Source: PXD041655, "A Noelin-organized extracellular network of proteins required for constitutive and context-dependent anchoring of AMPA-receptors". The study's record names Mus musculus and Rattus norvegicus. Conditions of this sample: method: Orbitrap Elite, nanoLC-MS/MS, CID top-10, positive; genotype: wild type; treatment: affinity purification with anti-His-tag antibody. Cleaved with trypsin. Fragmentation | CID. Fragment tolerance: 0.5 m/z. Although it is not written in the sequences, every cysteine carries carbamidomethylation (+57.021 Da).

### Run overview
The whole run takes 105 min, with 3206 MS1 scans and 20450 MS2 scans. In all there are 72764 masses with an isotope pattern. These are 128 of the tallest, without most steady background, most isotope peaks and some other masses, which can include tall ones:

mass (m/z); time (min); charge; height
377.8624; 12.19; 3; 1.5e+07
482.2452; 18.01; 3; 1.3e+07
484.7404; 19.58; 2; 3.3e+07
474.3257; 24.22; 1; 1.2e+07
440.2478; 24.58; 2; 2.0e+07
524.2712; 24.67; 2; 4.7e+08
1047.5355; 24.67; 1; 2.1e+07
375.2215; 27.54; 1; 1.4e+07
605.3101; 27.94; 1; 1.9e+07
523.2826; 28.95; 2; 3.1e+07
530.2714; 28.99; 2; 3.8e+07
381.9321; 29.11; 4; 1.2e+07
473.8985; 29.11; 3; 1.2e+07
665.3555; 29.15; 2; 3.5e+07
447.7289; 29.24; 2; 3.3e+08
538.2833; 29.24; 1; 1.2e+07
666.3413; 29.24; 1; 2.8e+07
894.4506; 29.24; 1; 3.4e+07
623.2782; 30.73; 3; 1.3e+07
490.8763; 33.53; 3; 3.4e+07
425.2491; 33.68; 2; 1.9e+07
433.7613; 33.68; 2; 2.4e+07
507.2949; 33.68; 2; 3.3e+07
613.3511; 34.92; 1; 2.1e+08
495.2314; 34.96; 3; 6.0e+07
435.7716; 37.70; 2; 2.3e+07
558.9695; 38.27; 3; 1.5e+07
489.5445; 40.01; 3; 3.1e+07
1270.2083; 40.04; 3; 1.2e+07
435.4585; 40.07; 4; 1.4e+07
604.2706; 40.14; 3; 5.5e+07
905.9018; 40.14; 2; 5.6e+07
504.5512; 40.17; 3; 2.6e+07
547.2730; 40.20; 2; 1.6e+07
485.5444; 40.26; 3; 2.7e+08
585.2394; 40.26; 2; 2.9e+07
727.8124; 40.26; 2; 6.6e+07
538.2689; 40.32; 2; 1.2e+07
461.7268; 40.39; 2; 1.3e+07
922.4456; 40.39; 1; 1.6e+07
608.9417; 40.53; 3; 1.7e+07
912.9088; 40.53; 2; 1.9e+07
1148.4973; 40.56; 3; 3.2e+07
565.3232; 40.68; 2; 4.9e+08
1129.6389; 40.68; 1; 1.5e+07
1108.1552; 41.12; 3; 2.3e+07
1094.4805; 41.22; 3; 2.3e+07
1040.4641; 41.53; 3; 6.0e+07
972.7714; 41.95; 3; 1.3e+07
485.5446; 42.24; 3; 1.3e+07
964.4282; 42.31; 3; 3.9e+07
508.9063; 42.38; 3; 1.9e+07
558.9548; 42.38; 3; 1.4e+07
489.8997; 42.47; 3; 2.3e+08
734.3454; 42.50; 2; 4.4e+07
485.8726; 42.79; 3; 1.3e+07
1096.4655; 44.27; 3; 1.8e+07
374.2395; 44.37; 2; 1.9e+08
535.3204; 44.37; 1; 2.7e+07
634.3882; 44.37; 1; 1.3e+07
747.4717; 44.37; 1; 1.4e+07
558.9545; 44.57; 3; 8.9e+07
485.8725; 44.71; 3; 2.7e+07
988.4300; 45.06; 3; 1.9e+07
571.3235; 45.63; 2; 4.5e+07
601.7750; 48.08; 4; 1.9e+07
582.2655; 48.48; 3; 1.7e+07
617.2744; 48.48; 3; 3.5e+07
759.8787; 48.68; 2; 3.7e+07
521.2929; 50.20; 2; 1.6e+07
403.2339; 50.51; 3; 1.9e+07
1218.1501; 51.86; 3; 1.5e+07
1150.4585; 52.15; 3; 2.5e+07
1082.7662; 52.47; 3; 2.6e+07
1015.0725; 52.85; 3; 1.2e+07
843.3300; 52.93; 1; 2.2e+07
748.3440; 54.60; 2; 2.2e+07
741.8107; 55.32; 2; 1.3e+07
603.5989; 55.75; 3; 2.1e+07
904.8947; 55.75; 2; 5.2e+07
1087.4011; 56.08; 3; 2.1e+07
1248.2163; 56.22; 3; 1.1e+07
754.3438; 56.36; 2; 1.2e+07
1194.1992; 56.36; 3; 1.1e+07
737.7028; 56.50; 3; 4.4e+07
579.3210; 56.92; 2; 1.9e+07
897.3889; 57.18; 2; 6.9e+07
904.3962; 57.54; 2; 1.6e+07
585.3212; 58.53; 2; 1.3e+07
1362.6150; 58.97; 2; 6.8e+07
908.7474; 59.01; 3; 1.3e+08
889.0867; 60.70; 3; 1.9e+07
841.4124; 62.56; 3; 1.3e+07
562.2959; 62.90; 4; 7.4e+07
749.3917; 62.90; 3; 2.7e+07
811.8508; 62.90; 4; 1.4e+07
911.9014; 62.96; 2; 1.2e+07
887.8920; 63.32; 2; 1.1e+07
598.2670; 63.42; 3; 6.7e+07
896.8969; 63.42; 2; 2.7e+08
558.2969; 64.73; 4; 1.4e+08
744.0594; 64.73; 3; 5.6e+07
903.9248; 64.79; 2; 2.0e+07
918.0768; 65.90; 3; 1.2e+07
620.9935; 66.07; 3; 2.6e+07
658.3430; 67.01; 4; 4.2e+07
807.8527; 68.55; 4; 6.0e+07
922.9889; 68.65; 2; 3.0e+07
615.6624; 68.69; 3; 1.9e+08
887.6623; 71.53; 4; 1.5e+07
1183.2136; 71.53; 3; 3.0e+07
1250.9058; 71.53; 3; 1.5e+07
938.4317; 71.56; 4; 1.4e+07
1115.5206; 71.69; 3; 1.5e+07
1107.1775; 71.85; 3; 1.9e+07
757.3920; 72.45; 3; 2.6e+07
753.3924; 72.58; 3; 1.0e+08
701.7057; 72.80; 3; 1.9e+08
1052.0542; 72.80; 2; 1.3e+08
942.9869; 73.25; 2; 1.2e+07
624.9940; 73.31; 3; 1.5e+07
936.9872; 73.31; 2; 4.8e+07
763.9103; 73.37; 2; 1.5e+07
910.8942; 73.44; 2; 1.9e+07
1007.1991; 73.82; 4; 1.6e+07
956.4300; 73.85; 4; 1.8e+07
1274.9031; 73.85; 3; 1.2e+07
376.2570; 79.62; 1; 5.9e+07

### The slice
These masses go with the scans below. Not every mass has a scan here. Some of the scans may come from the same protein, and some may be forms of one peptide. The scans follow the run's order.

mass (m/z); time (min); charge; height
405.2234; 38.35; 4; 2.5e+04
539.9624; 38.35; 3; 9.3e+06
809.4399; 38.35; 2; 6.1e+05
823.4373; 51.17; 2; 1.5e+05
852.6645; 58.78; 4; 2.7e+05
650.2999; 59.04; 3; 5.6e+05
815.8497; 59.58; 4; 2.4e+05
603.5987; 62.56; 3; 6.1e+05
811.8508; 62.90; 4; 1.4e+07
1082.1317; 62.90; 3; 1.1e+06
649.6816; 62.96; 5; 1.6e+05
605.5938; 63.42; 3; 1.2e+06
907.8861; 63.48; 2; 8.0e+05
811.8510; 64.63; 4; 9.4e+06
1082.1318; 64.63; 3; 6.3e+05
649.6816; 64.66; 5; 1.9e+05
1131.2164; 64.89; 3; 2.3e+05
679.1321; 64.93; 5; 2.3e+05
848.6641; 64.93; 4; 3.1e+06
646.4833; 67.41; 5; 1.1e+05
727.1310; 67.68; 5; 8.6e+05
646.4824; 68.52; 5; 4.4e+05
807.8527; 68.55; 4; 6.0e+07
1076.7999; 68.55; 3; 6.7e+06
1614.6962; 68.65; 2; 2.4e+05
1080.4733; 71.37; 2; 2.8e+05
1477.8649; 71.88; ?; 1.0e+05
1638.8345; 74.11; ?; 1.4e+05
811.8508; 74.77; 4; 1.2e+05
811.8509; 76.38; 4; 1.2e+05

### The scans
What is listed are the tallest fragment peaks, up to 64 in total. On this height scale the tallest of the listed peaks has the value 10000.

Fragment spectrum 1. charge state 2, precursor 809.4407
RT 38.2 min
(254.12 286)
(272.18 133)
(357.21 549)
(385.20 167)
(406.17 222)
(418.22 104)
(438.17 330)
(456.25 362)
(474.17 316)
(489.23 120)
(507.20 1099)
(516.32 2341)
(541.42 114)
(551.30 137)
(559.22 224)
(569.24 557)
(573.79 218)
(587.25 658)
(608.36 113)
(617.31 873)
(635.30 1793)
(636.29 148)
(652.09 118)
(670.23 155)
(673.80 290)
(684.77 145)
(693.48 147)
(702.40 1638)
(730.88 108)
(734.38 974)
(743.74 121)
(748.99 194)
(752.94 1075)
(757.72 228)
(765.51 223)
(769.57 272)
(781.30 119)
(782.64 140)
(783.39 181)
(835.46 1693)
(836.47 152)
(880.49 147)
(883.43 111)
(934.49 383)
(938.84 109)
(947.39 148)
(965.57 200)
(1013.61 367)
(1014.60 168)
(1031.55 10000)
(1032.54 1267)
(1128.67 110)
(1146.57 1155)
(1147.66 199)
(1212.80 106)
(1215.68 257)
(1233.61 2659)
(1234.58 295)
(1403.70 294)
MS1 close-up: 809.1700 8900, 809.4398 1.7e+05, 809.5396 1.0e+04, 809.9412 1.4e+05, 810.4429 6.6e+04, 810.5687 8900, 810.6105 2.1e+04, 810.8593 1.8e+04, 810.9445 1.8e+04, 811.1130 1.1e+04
Peak labels: y4 at 406.17, y5 at 507.20, y6 at 635.30, y7 at 734.38, y8 at 835.46, y9 at 934.49, y10 at 1031.55, y10++ at 516.32, y11 at 1146.57, y11++ at 573.79, y12 at 1233.61, y13++ at 673.80, y14 at 1403.70, y14++ at 702.40, y15++ at 752.94, b6 at 587.25, b8 at 783.39, y10-H2O at 1013.61, y12-H2O at 1215.68, b3-H2O at 254.12, b6-H2O at 569.24, b8-H2O at 765.51, a4 at 357.21, a6 at 559.22, y6-H2O or y12++ at 617.31, y6 M+1 at 636.29, y8 M+1 at 836.47, y10 M+1 at 1032.54, y11 M+1 at 1147.66, y12 M+1 at 1234.58
Proposed peptides:
- LTGISDPVTVKTSGSR 99%

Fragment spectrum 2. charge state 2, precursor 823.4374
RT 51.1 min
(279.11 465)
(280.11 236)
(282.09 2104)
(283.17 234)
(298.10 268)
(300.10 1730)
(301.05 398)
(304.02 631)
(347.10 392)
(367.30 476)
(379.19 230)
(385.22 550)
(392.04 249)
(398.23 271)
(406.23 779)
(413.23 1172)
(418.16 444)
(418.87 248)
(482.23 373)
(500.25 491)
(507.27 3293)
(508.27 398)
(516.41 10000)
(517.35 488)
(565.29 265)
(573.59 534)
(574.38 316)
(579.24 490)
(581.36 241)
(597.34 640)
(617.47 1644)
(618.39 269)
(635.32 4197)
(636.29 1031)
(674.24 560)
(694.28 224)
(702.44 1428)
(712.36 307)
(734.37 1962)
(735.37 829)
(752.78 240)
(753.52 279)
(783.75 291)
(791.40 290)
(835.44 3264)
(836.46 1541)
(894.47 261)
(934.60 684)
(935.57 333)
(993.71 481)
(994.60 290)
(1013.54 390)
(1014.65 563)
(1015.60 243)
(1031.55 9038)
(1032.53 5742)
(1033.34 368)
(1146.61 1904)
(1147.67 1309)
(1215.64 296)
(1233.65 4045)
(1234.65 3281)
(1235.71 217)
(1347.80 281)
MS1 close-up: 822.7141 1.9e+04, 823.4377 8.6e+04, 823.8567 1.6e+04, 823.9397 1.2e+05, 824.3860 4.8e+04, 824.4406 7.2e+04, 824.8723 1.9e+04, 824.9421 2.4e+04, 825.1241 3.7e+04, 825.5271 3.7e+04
Relative to scan 1, the neutral mass is about 27.99 Da heavier. Recurring here: that scan's y7, y8, y9, y10, y10++, y11, y12 and y14++.
Peak labels: y4 at 406.23, y5 at 507.27, y6 at 635.32, y7 at 734.37, y8 at 835.44, y9 at 934.60, y10 at 1031.55, y10++ at 516.41, y11 at 1146.61, y12 at 1233.65, y12++ at 617.47, y14++ at 702.44, b3 at 300.10, b4 at 413.23, b5 at 500.25, b7 at 712.36, y10-H2O at 1013.54, y12-H2O at 1215.64, b3-H2O at 282.09, b5-H2O at 482.23, b6-H2O at 597.34, b7-H2O at 694.28, b9-H2O at 894.47, a4 at 385.22, y5 M+1 at 508.27, y6 M+1 at 636.29, y7 M+1 at 735.37, y8 M+1 at 836.46, y9 M+1 at 935.57, y10 M+1 at 1032.53, y11 M+1 at 1147.67, y12 M+1 at 1234.65
Proposed peptides:
- (+27.99)-LTGISDPVTVKTSGSR 90%

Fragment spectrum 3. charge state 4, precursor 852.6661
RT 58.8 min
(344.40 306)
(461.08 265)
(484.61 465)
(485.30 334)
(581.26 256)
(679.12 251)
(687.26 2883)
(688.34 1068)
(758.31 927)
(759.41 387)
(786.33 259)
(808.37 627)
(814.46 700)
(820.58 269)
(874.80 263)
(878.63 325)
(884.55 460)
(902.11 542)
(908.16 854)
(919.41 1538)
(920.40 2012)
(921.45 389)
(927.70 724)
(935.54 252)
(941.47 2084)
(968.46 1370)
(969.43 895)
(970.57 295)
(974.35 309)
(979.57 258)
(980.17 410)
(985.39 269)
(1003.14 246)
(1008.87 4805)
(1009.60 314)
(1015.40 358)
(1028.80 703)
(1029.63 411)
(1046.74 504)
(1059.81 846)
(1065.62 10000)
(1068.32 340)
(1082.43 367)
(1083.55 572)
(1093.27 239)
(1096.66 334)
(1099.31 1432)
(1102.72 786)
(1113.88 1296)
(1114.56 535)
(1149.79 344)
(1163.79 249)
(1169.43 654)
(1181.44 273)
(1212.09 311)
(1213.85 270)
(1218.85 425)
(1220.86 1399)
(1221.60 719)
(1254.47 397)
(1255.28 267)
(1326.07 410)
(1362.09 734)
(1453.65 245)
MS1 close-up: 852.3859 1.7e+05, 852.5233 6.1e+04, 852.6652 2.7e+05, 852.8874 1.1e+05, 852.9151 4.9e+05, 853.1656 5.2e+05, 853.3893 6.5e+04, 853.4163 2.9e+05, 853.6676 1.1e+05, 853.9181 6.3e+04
Peak labels: y4 at 461.08, y6 at 687.26, y7 at 758.31, y9 at 968.46, y10 at 1083.55, y26+++ at 941.47, y28+++ at 1008.87, y30+++ at 1065.62, y31+++ at 1099.31, b9 at 884.55, b23++ at 1220.86, b26+++ at 908.16, y6 M+1 at 688.34, y9 M+1 at 969.43
Proposed peptides:
- LTGISDPVTVKTSGSRFGSWM(+15.99)TDPLAPEGDNR 85%
- something else 15%

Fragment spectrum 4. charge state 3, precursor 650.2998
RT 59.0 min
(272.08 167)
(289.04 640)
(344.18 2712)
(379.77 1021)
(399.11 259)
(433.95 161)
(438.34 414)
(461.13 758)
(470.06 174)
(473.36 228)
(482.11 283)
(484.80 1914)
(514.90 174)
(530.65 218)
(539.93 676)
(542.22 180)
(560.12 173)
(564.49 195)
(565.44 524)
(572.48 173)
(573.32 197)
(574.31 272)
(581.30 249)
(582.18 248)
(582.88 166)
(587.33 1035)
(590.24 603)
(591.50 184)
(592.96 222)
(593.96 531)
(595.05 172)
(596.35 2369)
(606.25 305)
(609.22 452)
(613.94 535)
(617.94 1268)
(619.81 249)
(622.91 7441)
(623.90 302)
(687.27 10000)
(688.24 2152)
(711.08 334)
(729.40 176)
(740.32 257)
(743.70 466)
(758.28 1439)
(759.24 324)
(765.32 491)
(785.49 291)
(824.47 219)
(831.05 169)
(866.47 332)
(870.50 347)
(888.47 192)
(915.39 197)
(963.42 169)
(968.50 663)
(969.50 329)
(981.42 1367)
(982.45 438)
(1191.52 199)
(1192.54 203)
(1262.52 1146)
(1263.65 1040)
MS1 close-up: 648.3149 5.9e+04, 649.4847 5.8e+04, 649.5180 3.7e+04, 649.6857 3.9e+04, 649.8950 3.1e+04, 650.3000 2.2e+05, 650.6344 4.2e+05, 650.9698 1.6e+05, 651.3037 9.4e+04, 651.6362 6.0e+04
Compared with scan 3, the neutral mass is about 1458.76 Da lighter. Recurring here: that scan's y4, y6, y7 and y9.
Peak labels: y2 at 289.04, y4 at 461.13, y5 at 590.24, y6 at 687.27, y7 at 758.28, y7++ at 379.77, y9 at 968.50, y9++ at 484.80, y11++ at 592.96, b6 at 765.32, b7 at 866.47, b8 at 981.42, b9++ at 539.93, b10 at 1191.52, b10++ at 596.35, b11 at 1262.52, y7-H2O at 740.32, b10-H2O++ at 587.33, b11-H2O++ at 622.91, a5 at 606.25, b3-NH3 or y6++ at 344.18, y6 M+1 at 688.24, y7 M+1 at 759.24, y9 M+1 at 969.50, b8 M+1 at 982.45, b11 M+1 at 1263.65
Proposed peptides:
- RFGSWMTDPLAPEGDNR 99%

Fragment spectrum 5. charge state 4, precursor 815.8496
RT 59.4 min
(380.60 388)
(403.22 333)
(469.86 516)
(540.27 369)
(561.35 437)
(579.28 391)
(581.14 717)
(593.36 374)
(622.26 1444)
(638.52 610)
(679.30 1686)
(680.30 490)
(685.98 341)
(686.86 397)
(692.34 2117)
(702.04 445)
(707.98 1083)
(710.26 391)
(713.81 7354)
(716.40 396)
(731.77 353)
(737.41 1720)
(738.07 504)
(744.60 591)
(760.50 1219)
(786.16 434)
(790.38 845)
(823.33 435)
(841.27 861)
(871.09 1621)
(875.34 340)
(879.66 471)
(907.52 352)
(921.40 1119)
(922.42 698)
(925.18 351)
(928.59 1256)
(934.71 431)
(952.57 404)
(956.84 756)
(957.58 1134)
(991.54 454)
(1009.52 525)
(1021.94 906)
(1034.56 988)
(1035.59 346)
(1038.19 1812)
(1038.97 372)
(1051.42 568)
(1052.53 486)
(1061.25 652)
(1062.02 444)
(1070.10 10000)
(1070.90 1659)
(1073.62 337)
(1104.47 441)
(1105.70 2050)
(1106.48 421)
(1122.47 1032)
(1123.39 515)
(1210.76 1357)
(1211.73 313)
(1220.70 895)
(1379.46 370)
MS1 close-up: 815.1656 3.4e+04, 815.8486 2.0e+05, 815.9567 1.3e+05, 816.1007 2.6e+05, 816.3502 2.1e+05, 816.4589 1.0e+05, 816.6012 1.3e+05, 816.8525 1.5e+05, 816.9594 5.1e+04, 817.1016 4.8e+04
Peak labels: y3 at 403.22, y4 at 540.27, y6 at 760.50, y7 at 875.34, y9++ at 593.36, y13++ at 871.09, y15++ at 956.84, y17++ at 1070.10, y17+++ at 713.81, y18++ at 1105.70, y18+++ at 737.41, y20++ at 1210.76, b7 at 841.27, b9 at 1051.42, b10 at 1122.47, b7-H2O at 823.33, b10-H2O at 1104.47, y14++ or y23+++ at 928.59, b10 M+1 at 1123.39
Proposed peptides:
- FGSWM(+15.99)TDPLAPEGDNRVWYM(+15.99)DGYHNNR 98%

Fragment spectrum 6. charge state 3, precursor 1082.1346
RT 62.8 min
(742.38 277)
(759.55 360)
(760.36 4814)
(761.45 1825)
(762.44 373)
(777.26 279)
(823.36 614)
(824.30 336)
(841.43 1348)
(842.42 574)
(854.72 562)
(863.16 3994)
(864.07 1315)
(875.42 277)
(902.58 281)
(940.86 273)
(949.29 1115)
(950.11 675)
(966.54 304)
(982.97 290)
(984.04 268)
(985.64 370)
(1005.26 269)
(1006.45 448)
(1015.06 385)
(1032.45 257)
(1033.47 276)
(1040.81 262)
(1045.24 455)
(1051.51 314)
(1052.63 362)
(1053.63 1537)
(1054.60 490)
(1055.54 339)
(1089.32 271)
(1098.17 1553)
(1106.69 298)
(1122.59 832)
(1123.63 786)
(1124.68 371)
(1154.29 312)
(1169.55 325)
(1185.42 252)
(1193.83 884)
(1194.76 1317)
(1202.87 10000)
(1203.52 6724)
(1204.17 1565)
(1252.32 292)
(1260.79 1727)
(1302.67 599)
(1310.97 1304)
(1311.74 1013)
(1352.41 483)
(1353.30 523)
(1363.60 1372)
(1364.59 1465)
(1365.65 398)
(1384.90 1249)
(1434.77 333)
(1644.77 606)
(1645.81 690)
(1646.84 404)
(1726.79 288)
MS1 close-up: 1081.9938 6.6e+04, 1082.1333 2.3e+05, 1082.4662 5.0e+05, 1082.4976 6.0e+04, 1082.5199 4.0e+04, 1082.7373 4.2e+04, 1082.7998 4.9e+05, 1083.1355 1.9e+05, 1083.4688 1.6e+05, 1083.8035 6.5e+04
Against scan 5, this peptide measures about 15.99 Da lighter. The peaks in common include scan 5's b7, b9, b10, y6 and y7. Shifted by that mass, divided by the ion's charge: scan 5's y13++ to 863.16, y15++ to 949.29, y20++ to 1202.87.
Peak labels: y6 at 760.36, y7 at 875.42, y8 at 1006.45, y9 at 1169.55, y13++ at 863.16, y15++ at 949.29, y19++ at 1154.29, y20++ at 1202.87, y22++ at 1310.97, b7 at 841.43, b9 at 1051.51, b10 at 1122.59, b23++ at 1353.30, y6-H2O at 742.38, y20-H2O++ at 1193.83, b7-H2O at 823.36, y6 M+1 at 761.45, b7-H2O M+1 at 824.30, b7 M+1 at 842.42
Proposed peptides:
- FGSWM(+15.99)TDPLAPEGDNRVWYMDGYHNNR 90%

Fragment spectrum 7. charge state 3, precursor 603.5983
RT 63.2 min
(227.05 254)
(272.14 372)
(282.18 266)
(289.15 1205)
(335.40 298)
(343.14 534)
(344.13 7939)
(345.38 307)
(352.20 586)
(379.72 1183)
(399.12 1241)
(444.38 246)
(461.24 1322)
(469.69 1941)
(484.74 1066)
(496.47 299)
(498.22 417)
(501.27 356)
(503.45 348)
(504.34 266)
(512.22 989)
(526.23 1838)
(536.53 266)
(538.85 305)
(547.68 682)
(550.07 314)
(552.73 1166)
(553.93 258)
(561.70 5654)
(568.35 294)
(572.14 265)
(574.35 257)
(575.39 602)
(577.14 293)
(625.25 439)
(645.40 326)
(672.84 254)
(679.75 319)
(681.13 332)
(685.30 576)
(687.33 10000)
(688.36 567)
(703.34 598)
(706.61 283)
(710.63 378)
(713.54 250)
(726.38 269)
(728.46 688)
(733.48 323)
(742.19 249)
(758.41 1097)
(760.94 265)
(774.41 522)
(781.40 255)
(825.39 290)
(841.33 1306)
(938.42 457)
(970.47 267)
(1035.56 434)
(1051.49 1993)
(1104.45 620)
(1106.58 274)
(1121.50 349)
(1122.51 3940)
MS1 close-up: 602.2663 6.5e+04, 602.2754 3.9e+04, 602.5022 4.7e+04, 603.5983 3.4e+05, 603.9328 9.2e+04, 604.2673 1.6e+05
Compared with scan 6, this peptide measures about 1435.61 Da lighter. Recurring here: that scan's b7, b9 and b10. Moved by the same mass, divided by the ion's charge: scan 6's y20++ to 484.74 (y9++ here).
Peak labels: y2 at 289.15, y4 at 461.24, y6 at 687.33, y6++ at 344.13, y7 at 758.41, y7++ at 379.72, y9++ at 484.74, b5 at 625.25, b6 at 726.38, b7 at 841.33, b8 at 938.42, b8++ at 469.69, b9 at 1051.49, b9++ at 526.23, b10 at 1122.51, b10++ at 561.70, b13++ at 703.34, b14++ at 760.94, y2-NH3 at 272.14, b10-H2O++ at 552.73, y6 M+1 at 688.36
Proposed peptides:
- FGSWM(+15.99)TDPLAPEGDNR 98%

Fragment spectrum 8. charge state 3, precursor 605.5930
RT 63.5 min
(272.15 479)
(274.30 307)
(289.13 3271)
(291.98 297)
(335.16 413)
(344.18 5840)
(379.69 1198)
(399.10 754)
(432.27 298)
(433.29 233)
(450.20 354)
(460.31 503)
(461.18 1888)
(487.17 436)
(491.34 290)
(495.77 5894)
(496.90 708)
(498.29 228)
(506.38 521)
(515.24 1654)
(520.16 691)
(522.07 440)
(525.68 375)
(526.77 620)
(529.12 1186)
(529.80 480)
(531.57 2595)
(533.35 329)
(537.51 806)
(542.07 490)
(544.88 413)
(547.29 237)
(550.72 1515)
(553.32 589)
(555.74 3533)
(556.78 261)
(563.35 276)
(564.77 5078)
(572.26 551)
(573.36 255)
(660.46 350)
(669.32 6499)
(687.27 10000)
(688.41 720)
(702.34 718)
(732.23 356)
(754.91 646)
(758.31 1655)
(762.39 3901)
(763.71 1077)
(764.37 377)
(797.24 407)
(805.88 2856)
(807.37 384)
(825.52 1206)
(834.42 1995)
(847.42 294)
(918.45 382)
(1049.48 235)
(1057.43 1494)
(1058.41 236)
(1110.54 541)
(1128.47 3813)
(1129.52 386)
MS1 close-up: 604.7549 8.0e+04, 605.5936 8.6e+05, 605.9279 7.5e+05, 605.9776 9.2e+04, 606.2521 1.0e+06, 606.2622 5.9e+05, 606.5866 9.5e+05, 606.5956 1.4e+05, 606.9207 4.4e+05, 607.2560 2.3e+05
Relative to scan 7, this peptide measures about 5.98 Da heavier. Recurring here: scan 7's y2, y4, y6, y6++, y7 and y7++. Moved by the same mass, divided by the ion's charge: scan 7's b7 to 847.42, b9 to 1057.43, b9++ to 529.12, b10 to 1128.47, b10++ to 564.77.
Peak labels: y2 at 289.13, y4 at 461.18, y6 at 687.27, y6++ at 344.18, y7 at 758.31, y7++ at 379.69, y10++ at 553.32, y12++ at 669.32, y13++ at 762.39, y14++ at 805.88, y15++ at 834.42, b7 at 847.42, b9 at 1057.43, b9++ at 529.12, b10 at 1128.47, b10++ at 564.77, b14++ at 763.71, y2-NH3 at 272.15, y5-H2O at 572.26, y15-H2O++ at 825.52, b10-H2O++ at 555.74, a4 at 450.20, y5-H2O M+1 at 573.36, y6 M+1 at 688.41, b9 M+1 at 1058.41, b10 M+1 at 1129.52
Proposed peptides:
- FGSWMTDPLAPEGDNR + a sodium ion in place of a proton (+21.982 Da) (site open) 90%

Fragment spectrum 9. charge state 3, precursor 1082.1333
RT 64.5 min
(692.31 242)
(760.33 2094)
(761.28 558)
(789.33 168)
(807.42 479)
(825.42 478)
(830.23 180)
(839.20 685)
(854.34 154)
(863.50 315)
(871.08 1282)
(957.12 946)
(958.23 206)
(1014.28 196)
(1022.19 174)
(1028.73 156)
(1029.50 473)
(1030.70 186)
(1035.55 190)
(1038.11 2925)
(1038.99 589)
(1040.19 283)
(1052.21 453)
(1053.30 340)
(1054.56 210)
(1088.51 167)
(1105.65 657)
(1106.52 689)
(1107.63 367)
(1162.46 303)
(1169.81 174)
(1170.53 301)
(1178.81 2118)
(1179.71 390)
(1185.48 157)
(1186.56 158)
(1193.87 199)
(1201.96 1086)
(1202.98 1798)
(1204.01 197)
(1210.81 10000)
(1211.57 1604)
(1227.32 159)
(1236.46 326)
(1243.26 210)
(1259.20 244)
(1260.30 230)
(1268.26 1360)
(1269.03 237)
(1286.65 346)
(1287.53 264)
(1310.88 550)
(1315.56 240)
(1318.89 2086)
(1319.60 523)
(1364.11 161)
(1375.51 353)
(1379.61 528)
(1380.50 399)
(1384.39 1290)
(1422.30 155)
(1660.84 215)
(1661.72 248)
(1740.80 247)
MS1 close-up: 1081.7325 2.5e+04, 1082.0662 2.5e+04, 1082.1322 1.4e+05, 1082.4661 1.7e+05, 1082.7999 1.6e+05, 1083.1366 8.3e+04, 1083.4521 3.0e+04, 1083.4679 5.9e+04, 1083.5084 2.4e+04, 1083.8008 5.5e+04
Compared with scan 5, this peptide measures about 15.99 Da lighter. The peaks in common include scan 5's y6, y13++, y15++, y18++ and y20++. Moved by the same mass: that scan's b7 to 825.42, b10 to 1106.52.
Peak labels: y6 at 760.33, y13 at 1740.80, y13++ at 871.08, y15++ at 957.12, y18++ at 1105.65, y20++ at 1210.81, y21++ at 1268.26, y22++ at 1318.89, y23++ at 1384.39, b7 at 825.42, b10 at 1106.52, b21++ at 1243.26, b6-H2O at 692.31, y20-H2O++ or y20-NH3++ at 1201.96, y6 M+1 at 761.28, b10 M+1 at 1107.63
Proposed peptides:
- FGSWMTDPLAPEGDNRVWYM(+15.99)DGYHNNR 99%

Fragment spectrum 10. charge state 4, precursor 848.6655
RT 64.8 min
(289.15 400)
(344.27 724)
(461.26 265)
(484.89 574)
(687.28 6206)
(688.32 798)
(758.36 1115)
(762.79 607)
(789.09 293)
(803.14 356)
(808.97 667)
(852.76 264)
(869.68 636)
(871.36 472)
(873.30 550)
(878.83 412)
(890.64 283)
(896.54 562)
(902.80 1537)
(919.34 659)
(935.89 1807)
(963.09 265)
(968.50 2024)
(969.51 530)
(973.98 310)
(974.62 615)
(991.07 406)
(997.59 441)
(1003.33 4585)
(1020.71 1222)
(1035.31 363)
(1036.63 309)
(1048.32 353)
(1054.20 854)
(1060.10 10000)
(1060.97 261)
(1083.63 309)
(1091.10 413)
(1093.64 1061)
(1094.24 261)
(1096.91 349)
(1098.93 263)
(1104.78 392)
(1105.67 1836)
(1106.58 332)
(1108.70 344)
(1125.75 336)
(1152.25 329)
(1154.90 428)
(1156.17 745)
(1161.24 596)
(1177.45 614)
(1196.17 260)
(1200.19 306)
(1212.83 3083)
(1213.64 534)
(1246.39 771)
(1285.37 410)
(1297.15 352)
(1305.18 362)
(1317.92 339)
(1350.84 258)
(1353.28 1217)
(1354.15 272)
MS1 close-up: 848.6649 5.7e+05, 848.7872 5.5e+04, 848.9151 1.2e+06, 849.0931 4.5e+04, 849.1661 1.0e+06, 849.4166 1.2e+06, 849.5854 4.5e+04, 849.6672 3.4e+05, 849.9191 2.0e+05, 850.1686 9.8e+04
Relative to scan 3, the neutral mass is about 16.00 Da lighter. The peaks in common include that scan's y4, y6, y7 and y9. Shifted by that mass, divided by the ion's charge: scan 3's y26+++ to 935.89, y28+++ to 1003.33, y30+++ to 1060.10.
Peak labels: y2 at 289.15, y4 at 461.26, y6 at 687.28, y7 at 758.36, y8 at 871.36, y9 at 968.50, y24++ at 1305.18, y26+++ at 935.89, y28+++ at 1003.33, y30+++ at 1060.10, b21++ at 1104.78, b25++ at 1317.92, b26++ at 1353.28, b18++ or b26+++ at 902.80, y30-H2O+++ or y30-NH3+++ at 1054.20, b11-H2O or y31+++ at 1093.64, b23++ or b12 at 1212.83, y6 M+1 at 688.32, y9 M+1 at 969.51
Proposed peptides:
- LTGISDPVTVKTSGSRFGSWMTDPLAPEGDNR 99%

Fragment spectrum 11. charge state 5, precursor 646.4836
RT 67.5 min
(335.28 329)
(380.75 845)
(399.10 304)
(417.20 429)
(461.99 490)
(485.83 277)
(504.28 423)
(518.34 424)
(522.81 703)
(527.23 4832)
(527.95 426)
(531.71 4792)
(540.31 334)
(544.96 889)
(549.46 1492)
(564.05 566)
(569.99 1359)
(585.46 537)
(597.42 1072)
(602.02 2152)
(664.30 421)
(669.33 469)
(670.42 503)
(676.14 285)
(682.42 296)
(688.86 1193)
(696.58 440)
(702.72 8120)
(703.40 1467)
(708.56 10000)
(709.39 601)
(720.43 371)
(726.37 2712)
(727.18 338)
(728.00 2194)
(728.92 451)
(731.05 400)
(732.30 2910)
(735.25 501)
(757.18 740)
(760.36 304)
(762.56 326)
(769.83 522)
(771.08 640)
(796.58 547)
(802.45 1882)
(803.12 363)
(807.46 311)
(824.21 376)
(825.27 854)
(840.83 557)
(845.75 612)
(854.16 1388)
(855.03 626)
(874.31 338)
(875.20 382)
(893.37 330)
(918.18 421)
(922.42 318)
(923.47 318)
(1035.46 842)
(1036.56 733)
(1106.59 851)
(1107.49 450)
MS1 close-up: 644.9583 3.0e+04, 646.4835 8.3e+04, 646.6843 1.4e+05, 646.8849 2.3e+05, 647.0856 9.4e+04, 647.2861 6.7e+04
Relative to scan 9, the neutral mass is about 16.00 Da lighter. Recurring here: scan 9's b7, b10 and y6.
Peak labels: y4 at 540.31, y5 at 703.40, y6 at 760.36, y6++ at 380.75, y11++ at 728.00, y17+++ at 708.56, y18+++ at 732.30, y20+++ at 802.45, b7 at 825.27, b8 at 922.42, b9 at 1035.46, b10 at 1106.59, y13-H2O++ at 854.16, b10 M+1 at 1107.49
Proposed peptides:
- FGSWMTDPLAPEGDNRVWYMDGYHNNR 99%

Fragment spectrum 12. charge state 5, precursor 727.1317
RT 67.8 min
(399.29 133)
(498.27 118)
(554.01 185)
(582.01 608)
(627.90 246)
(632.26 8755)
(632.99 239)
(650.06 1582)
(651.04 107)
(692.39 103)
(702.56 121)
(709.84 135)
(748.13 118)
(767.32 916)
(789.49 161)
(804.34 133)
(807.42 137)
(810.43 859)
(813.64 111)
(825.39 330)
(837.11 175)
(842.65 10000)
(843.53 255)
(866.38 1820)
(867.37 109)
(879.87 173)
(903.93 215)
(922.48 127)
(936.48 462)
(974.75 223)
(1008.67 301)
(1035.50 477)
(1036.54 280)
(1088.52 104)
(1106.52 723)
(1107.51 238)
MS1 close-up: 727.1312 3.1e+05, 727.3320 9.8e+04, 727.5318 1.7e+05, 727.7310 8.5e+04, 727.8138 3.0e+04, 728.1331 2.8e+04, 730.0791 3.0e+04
Peak labels: y9++ at 582.01, y18+++ at 767.32, y20+++ at 842.65, y21+++ at 866.38, y22+++ at 903.93, y23+++ at 936.48, b7 at 825.39, b9 at 1035.50, b10 at 1106.52, b9 M+1 at 1036.54, b10 M+1 at 1107.51
Proposed peptides:
- FGSWMTDPLAPEGDNRVWYMDGYHNNRFVR at M+1 85%
- something else 15%

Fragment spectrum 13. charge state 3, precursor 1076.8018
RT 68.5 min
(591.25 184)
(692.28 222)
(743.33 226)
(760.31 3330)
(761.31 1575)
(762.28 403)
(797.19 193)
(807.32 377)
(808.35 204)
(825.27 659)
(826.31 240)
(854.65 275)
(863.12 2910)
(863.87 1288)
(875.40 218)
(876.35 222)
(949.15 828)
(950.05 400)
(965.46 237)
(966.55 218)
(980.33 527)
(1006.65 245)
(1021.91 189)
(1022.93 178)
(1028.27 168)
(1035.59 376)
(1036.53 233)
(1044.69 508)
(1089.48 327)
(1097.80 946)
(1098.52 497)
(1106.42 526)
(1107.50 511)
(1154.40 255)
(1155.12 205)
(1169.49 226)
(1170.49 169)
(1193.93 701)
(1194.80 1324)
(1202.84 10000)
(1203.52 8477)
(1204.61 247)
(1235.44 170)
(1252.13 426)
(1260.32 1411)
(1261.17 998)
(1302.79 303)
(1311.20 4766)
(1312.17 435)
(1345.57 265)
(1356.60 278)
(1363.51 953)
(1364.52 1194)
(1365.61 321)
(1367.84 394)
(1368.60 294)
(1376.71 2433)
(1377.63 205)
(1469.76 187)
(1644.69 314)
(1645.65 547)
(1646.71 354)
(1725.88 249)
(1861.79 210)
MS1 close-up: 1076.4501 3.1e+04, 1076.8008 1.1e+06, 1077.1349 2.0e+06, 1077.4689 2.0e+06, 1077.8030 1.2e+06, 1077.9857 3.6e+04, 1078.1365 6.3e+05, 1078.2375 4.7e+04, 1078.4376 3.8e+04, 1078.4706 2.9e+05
The same neutral mass as scan 11, in a different charge state. Recurring here: that scan's b7, b9, b10 and y6.
Peak labels: y6 at 760.31, y7 at 875.40, y9 at 1169.49, y13++ at 863.12, y15++ at 949.15, y18++ at 1097.80, y20++ at 1202.84, y21++ at 1260.32, b7 at 825.27, b9 at 1035.59, b10 at 1106.42, b11 at 1203.52, y6-NH3 at 743.33, b6-H2O at 692.28, b7-H2O at 807.32, y6 M+1 at 761.31, b7-H2O M+1 at 808.35, b7 M+1 at 826.31, b9 M+1 at 1036.53, y9 M+1 at 1170.49, b11 M+1 at 1204.61
Proposed peptides:
- FGSWMTDPLAPEGDNRVWYMDGYHNNR 99%

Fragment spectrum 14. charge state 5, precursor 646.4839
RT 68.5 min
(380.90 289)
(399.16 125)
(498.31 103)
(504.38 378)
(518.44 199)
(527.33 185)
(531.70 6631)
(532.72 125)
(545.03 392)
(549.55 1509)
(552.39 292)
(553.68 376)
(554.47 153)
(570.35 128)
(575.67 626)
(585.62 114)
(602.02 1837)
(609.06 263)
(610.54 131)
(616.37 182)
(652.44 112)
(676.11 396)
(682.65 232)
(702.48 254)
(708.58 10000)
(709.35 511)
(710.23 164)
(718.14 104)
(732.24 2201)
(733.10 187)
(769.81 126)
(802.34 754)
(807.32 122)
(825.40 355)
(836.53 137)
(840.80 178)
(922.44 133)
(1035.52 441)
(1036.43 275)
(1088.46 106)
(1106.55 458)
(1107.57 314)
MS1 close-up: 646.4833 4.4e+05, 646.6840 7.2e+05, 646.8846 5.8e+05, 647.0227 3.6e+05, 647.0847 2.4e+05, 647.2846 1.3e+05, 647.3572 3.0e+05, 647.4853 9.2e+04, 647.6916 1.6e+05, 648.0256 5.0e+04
Same neutral mass as scan 13, in a different charge state and at about the same time. Recurring here: that scan's b7, b9 and b10.
Peak labels: y6++ at 380.90, y16+++ at 676.11, y17+++ at 708.58, y18+++ at 732.24, y20+++ at 802.34, b7 at 825.40, b9 at 1035.52, b10 at 1106.55, b9 M+1 at 1036.43, b10 M+1 at 1107.57
Proposed peptides:
- FGSWMTDPLAPEGDNRVWYMDGYHNNR 90%

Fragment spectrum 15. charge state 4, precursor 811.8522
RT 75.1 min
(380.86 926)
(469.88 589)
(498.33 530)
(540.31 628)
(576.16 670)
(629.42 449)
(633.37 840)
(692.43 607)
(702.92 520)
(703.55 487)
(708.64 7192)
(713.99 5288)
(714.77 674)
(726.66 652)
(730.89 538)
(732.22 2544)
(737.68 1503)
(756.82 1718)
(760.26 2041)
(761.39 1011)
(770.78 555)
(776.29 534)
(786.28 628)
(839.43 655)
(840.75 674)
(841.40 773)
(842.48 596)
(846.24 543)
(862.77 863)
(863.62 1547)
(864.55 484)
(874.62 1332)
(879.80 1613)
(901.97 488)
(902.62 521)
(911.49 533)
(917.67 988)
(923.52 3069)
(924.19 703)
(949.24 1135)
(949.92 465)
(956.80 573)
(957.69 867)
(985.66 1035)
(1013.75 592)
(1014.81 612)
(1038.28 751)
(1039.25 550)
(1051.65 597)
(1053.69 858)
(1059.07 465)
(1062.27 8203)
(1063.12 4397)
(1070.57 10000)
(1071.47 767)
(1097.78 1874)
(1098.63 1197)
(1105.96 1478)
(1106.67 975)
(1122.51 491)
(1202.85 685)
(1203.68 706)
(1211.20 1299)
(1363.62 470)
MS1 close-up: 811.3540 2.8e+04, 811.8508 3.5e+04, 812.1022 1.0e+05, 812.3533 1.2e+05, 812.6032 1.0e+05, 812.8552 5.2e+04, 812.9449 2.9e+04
Same neutral mass as scan 6, in a different charge state, but 12 min later. Shared peaks include scan 6's b7, b9, b10, y6, y13++ and y15++.
Peak labels: y4 at 540.31, y6 at 760.26, y6++ at 380.86, y13++ at 862.77, y15++ at 949.24, y15+++ at 633.37, y17++ at 1062.27, y17+++ at 708.64, y18++ at 1097.78, y18+++ at 732.22, y23+++ at 923.52, b7 at 841.40, b9 at 1051.65, b10 at 1122.51, y6 M+1 at 761.39
Proposed peptides:
- FGSWM(+15.99)TDPLAPEGDNRVWYMDGYHNNR 98%

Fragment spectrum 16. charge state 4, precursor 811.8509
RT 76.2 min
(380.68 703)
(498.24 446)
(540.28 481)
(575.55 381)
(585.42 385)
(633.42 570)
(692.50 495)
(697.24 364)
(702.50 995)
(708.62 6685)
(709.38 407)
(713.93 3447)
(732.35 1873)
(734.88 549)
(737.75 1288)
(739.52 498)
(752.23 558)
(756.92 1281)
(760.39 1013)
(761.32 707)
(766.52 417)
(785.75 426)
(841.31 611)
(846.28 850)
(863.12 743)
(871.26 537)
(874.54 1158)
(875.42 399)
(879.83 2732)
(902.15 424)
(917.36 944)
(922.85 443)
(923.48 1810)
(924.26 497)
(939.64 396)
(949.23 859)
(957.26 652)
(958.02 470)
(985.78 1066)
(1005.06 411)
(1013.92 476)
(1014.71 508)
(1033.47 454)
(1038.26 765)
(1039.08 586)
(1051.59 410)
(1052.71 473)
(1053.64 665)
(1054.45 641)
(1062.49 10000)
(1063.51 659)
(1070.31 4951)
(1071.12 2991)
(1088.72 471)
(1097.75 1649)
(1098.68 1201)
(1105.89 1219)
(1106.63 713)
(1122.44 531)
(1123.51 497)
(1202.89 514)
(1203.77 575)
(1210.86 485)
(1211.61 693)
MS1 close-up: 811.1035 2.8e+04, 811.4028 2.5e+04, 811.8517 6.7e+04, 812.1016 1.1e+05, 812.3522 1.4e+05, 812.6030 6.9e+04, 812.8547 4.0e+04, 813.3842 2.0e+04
The same precursor as scan 15. Shared peaks include that scan's y4, y6, y13++, y15++, y17+++, y18++, y18+++ and y23+++.
Peak labels: y4 at 540.28, y6 at 760.39, y13++ at 863.12, y15++ at 949.23, y17+++ at 708.62, y18++ at 1097.75, y18+++ at 732.35, y23+++ at 923.48, b7 at 841.31, b9 at 1051.59, b10 at 1122.44
Proposed peptides:
- FGSWM(+15.99)TDPLAPEGDNRVWYMDGYHNNR 95%

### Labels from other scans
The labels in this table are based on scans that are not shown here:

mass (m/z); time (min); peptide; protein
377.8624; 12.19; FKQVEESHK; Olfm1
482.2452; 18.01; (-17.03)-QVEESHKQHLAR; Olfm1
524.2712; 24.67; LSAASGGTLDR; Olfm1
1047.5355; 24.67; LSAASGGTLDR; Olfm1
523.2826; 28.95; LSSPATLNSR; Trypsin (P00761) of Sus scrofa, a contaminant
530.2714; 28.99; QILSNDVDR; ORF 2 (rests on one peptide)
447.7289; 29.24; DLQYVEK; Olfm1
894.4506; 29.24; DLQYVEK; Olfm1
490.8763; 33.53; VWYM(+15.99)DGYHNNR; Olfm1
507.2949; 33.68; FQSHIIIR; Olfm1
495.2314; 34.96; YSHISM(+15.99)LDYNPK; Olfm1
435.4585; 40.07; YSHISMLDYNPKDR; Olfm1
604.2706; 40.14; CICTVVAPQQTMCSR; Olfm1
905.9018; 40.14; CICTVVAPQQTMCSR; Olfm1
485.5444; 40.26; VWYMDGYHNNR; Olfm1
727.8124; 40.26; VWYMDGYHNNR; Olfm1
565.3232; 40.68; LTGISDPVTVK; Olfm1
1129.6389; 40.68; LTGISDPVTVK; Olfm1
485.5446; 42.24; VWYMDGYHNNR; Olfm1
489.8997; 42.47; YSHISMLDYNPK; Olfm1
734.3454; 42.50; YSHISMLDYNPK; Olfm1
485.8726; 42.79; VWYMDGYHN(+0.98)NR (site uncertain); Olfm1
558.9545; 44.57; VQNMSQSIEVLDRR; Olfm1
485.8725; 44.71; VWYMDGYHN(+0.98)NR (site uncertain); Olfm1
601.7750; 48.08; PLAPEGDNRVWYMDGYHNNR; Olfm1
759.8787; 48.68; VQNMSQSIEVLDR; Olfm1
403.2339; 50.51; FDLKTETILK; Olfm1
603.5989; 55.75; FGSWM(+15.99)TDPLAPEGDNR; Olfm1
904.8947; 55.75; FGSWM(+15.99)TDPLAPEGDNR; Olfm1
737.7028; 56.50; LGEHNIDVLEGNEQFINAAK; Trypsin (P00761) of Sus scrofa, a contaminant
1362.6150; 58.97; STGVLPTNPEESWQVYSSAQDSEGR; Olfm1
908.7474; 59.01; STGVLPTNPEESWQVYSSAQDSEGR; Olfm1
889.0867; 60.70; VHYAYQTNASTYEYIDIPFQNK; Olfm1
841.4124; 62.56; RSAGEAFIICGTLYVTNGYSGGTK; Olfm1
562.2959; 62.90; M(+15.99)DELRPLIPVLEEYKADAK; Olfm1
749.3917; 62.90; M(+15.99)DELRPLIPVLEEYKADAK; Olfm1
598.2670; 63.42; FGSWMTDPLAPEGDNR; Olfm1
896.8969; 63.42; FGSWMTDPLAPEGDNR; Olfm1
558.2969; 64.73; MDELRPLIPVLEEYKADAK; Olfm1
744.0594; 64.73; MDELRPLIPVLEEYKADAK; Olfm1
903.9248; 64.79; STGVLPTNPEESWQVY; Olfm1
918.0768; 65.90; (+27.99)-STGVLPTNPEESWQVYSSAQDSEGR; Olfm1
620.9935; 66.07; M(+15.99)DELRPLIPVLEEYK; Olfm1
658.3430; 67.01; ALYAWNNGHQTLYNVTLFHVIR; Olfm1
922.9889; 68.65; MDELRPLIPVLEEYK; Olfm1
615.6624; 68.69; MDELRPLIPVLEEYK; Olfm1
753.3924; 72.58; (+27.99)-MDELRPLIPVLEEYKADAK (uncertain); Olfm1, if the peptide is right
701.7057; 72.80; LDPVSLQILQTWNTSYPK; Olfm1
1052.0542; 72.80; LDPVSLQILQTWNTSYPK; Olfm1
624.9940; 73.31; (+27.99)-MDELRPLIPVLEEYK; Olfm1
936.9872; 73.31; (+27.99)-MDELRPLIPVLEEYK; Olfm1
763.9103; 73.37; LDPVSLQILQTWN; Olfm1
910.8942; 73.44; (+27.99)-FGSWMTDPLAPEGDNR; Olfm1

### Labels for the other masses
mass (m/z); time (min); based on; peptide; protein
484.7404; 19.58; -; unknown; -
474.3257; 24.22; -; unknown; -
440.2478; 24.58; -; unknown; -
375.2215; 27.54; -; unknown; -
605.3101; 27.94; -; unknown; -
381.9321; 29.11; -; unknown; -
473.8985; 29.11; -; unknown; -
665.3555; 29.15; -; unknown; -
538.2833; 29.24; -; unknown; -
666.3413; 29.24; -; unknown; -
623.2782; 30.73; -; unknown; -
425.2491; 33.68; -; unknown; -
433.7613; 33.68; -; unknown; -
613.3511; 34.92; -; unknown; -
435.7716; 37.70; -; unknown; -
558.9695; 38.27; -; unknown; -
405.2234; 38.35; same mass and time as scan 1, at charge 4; LTGISDPVTVKTSGSR; Olfm1
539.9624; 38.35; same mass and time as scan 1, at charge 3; LTGISDPVTVKTSGSR; Olfm1
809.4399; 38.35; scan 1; LTGISDPVTVKTSGSR; Olfm1
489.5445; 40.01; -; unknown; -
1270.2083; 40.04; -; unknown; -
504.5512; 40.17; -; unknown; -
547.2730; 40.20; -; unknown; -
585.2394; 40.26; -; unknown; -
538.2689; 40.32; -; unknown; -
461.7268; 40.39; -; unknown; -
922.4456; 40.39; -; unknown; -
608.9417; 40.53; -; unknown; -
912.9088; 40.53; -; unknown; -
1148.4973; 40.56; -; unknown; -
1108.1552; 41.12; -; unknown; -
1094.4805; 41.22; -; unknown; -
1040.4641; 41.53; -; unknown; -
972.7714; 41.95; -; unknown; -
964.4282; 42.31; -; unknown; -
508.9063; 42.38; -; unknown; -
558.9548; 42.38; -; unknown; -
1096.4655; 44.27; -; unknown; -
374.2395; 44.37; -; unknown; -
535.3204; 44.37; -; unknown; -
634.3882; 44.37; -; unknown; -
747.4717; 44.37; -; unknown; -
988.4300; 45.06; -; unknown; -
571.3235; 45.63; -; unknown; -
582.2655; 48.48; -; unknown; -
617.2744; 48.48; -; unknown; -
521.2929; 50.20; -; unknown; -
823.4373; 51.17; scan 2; (+27.99)-LTGISDPVTVKTSGSR; Olfm1
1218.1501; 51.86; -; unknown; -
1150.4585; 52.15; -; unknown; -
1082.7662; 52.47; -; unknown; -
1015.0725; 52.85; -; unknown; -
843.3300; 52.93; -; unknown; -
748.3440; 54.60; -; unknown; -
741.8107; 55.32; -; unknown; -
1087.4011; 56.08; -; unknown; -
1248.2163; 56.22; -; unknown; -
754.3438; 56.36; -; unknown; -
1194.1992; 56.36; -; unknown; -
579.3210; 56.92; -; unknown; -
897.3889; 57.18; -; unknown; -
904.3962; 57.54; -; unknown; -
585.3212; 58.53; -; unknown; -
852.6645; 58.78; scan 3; LTGISDPVTVKTSGSRFGSWM(+15.99)TDPLAPEGDNR; Olfm1
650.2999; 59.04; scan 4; RFGSWMTDPLAPEGDNR; Olfm1
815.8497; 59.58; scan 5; FGSWM(+15.99)TDPLAPEGDNRVWYM(+15.99)DGYHNNR; Olfm1
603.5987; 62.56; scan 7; FGSWM(+15.99)TDPLAPEGDNR; Olfm1
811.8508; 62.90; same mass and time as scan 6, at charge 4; FGSWM(+15.99)TDPLAPEGDNRVWYMDGYHNNR; Olfm1
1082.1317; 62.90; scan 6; FGSWM(+15.99)TDPLAPEGDNRVWYMDGYHNNR; Olfm1
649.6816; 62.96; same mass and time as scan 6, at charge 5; FGSWM(+15.99)TDPLAPEGDNRVWYMDGYHNNR; Olfm1
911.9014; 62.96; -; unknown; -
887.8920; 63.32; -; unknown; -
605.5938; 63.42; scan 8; FGSWMTDPLAPEGDNR and a sodium ion in place of a proton (+21.982 Da), position not fixed by the fragments; Olfm1
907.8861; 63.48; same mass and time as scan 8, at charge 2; FGSWMTDPLAPEGDNR, carrying a sodium ion in place of a proton (+21.982 Da) at an undetermined site; Olfm1
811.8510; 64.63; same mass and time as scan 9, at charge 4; FGSWMTDPLAPEGDNRVWYM(+15.99)DGYHNNR; Olfm1
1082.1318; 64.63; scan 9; FGSWMTDPLAPEGDNRVWYM(+15.99)DGYHNNR; Olfm1
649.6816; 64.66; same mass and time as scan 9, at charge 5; FGSWMTDPLAPEGDNRVWYM(+15.99)DGYHNNR; Olfm1
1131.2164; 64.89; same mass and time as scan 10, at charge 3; LTGISDPVTVKTSGSRFGSWMTDPLAPEGDNR; Olfm1
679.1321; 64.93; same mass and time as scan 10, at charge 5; LTGISDPVTVKTSGSRFGSWMTDPLAPEGDNR; Olfm1
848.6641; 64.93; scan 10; LTGISDPVTVKTSGSRFGSWMTDPLAPEGDNR; Olfm1
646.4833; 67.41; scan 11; FGSWMTDPLAPEGDNRVWYMDGYHNNR; Olfm1
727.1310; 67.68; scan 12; FGSWMTDPLAPEGDNRVWYMDGYHNNRFVR at M+1; Olfm1
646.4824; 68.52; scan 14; FGSWMTDPLAPEGDNRVWYMDGYHNNR; Olfm1
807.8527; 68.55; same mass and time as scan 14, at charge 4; FGSWMTDPLAPEGDNRVWYMDGYHNNR; Olfm1
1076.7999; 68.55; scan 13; FGSWMTDPLAPEGDNRVWYMDGYHNNR; Olfm1
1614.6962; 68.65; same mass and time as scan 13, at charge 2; FGSWMTDPLAPEGDNRVWYMDGYHNNR; Olfm1
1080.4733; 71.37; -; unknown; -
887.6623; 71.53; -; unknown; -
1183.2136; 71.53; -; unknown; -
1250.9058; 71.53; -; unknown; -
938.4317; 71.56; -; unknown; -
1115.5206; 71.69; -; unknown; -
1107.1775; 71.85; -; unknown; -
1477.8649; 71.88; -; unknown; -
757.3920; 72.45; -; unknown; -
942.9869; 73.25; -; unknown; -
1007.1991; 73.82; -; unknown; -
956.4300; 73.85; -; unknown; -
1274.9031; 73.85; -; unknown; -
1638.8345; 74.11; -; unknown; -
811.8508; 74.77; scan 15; FGSWM(+15.99)TDPLAPEGDNRVWYMDGYHNNR; Olfm1
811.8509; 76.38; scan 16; FGSWM(+15.99)TDPLAPEGDNRVWYMDGYHNNR; Olfm1
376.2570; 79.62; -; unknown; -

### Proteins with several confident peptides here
- Scans 1, 2, 3, 4, 5, 6, 7, 8, 9, 10, 11, 12, 13, 14, 15 and 16: 6 peptides of Noelin (Olfm1, O88998). These scans cover residues 230-275 of its 485 residues.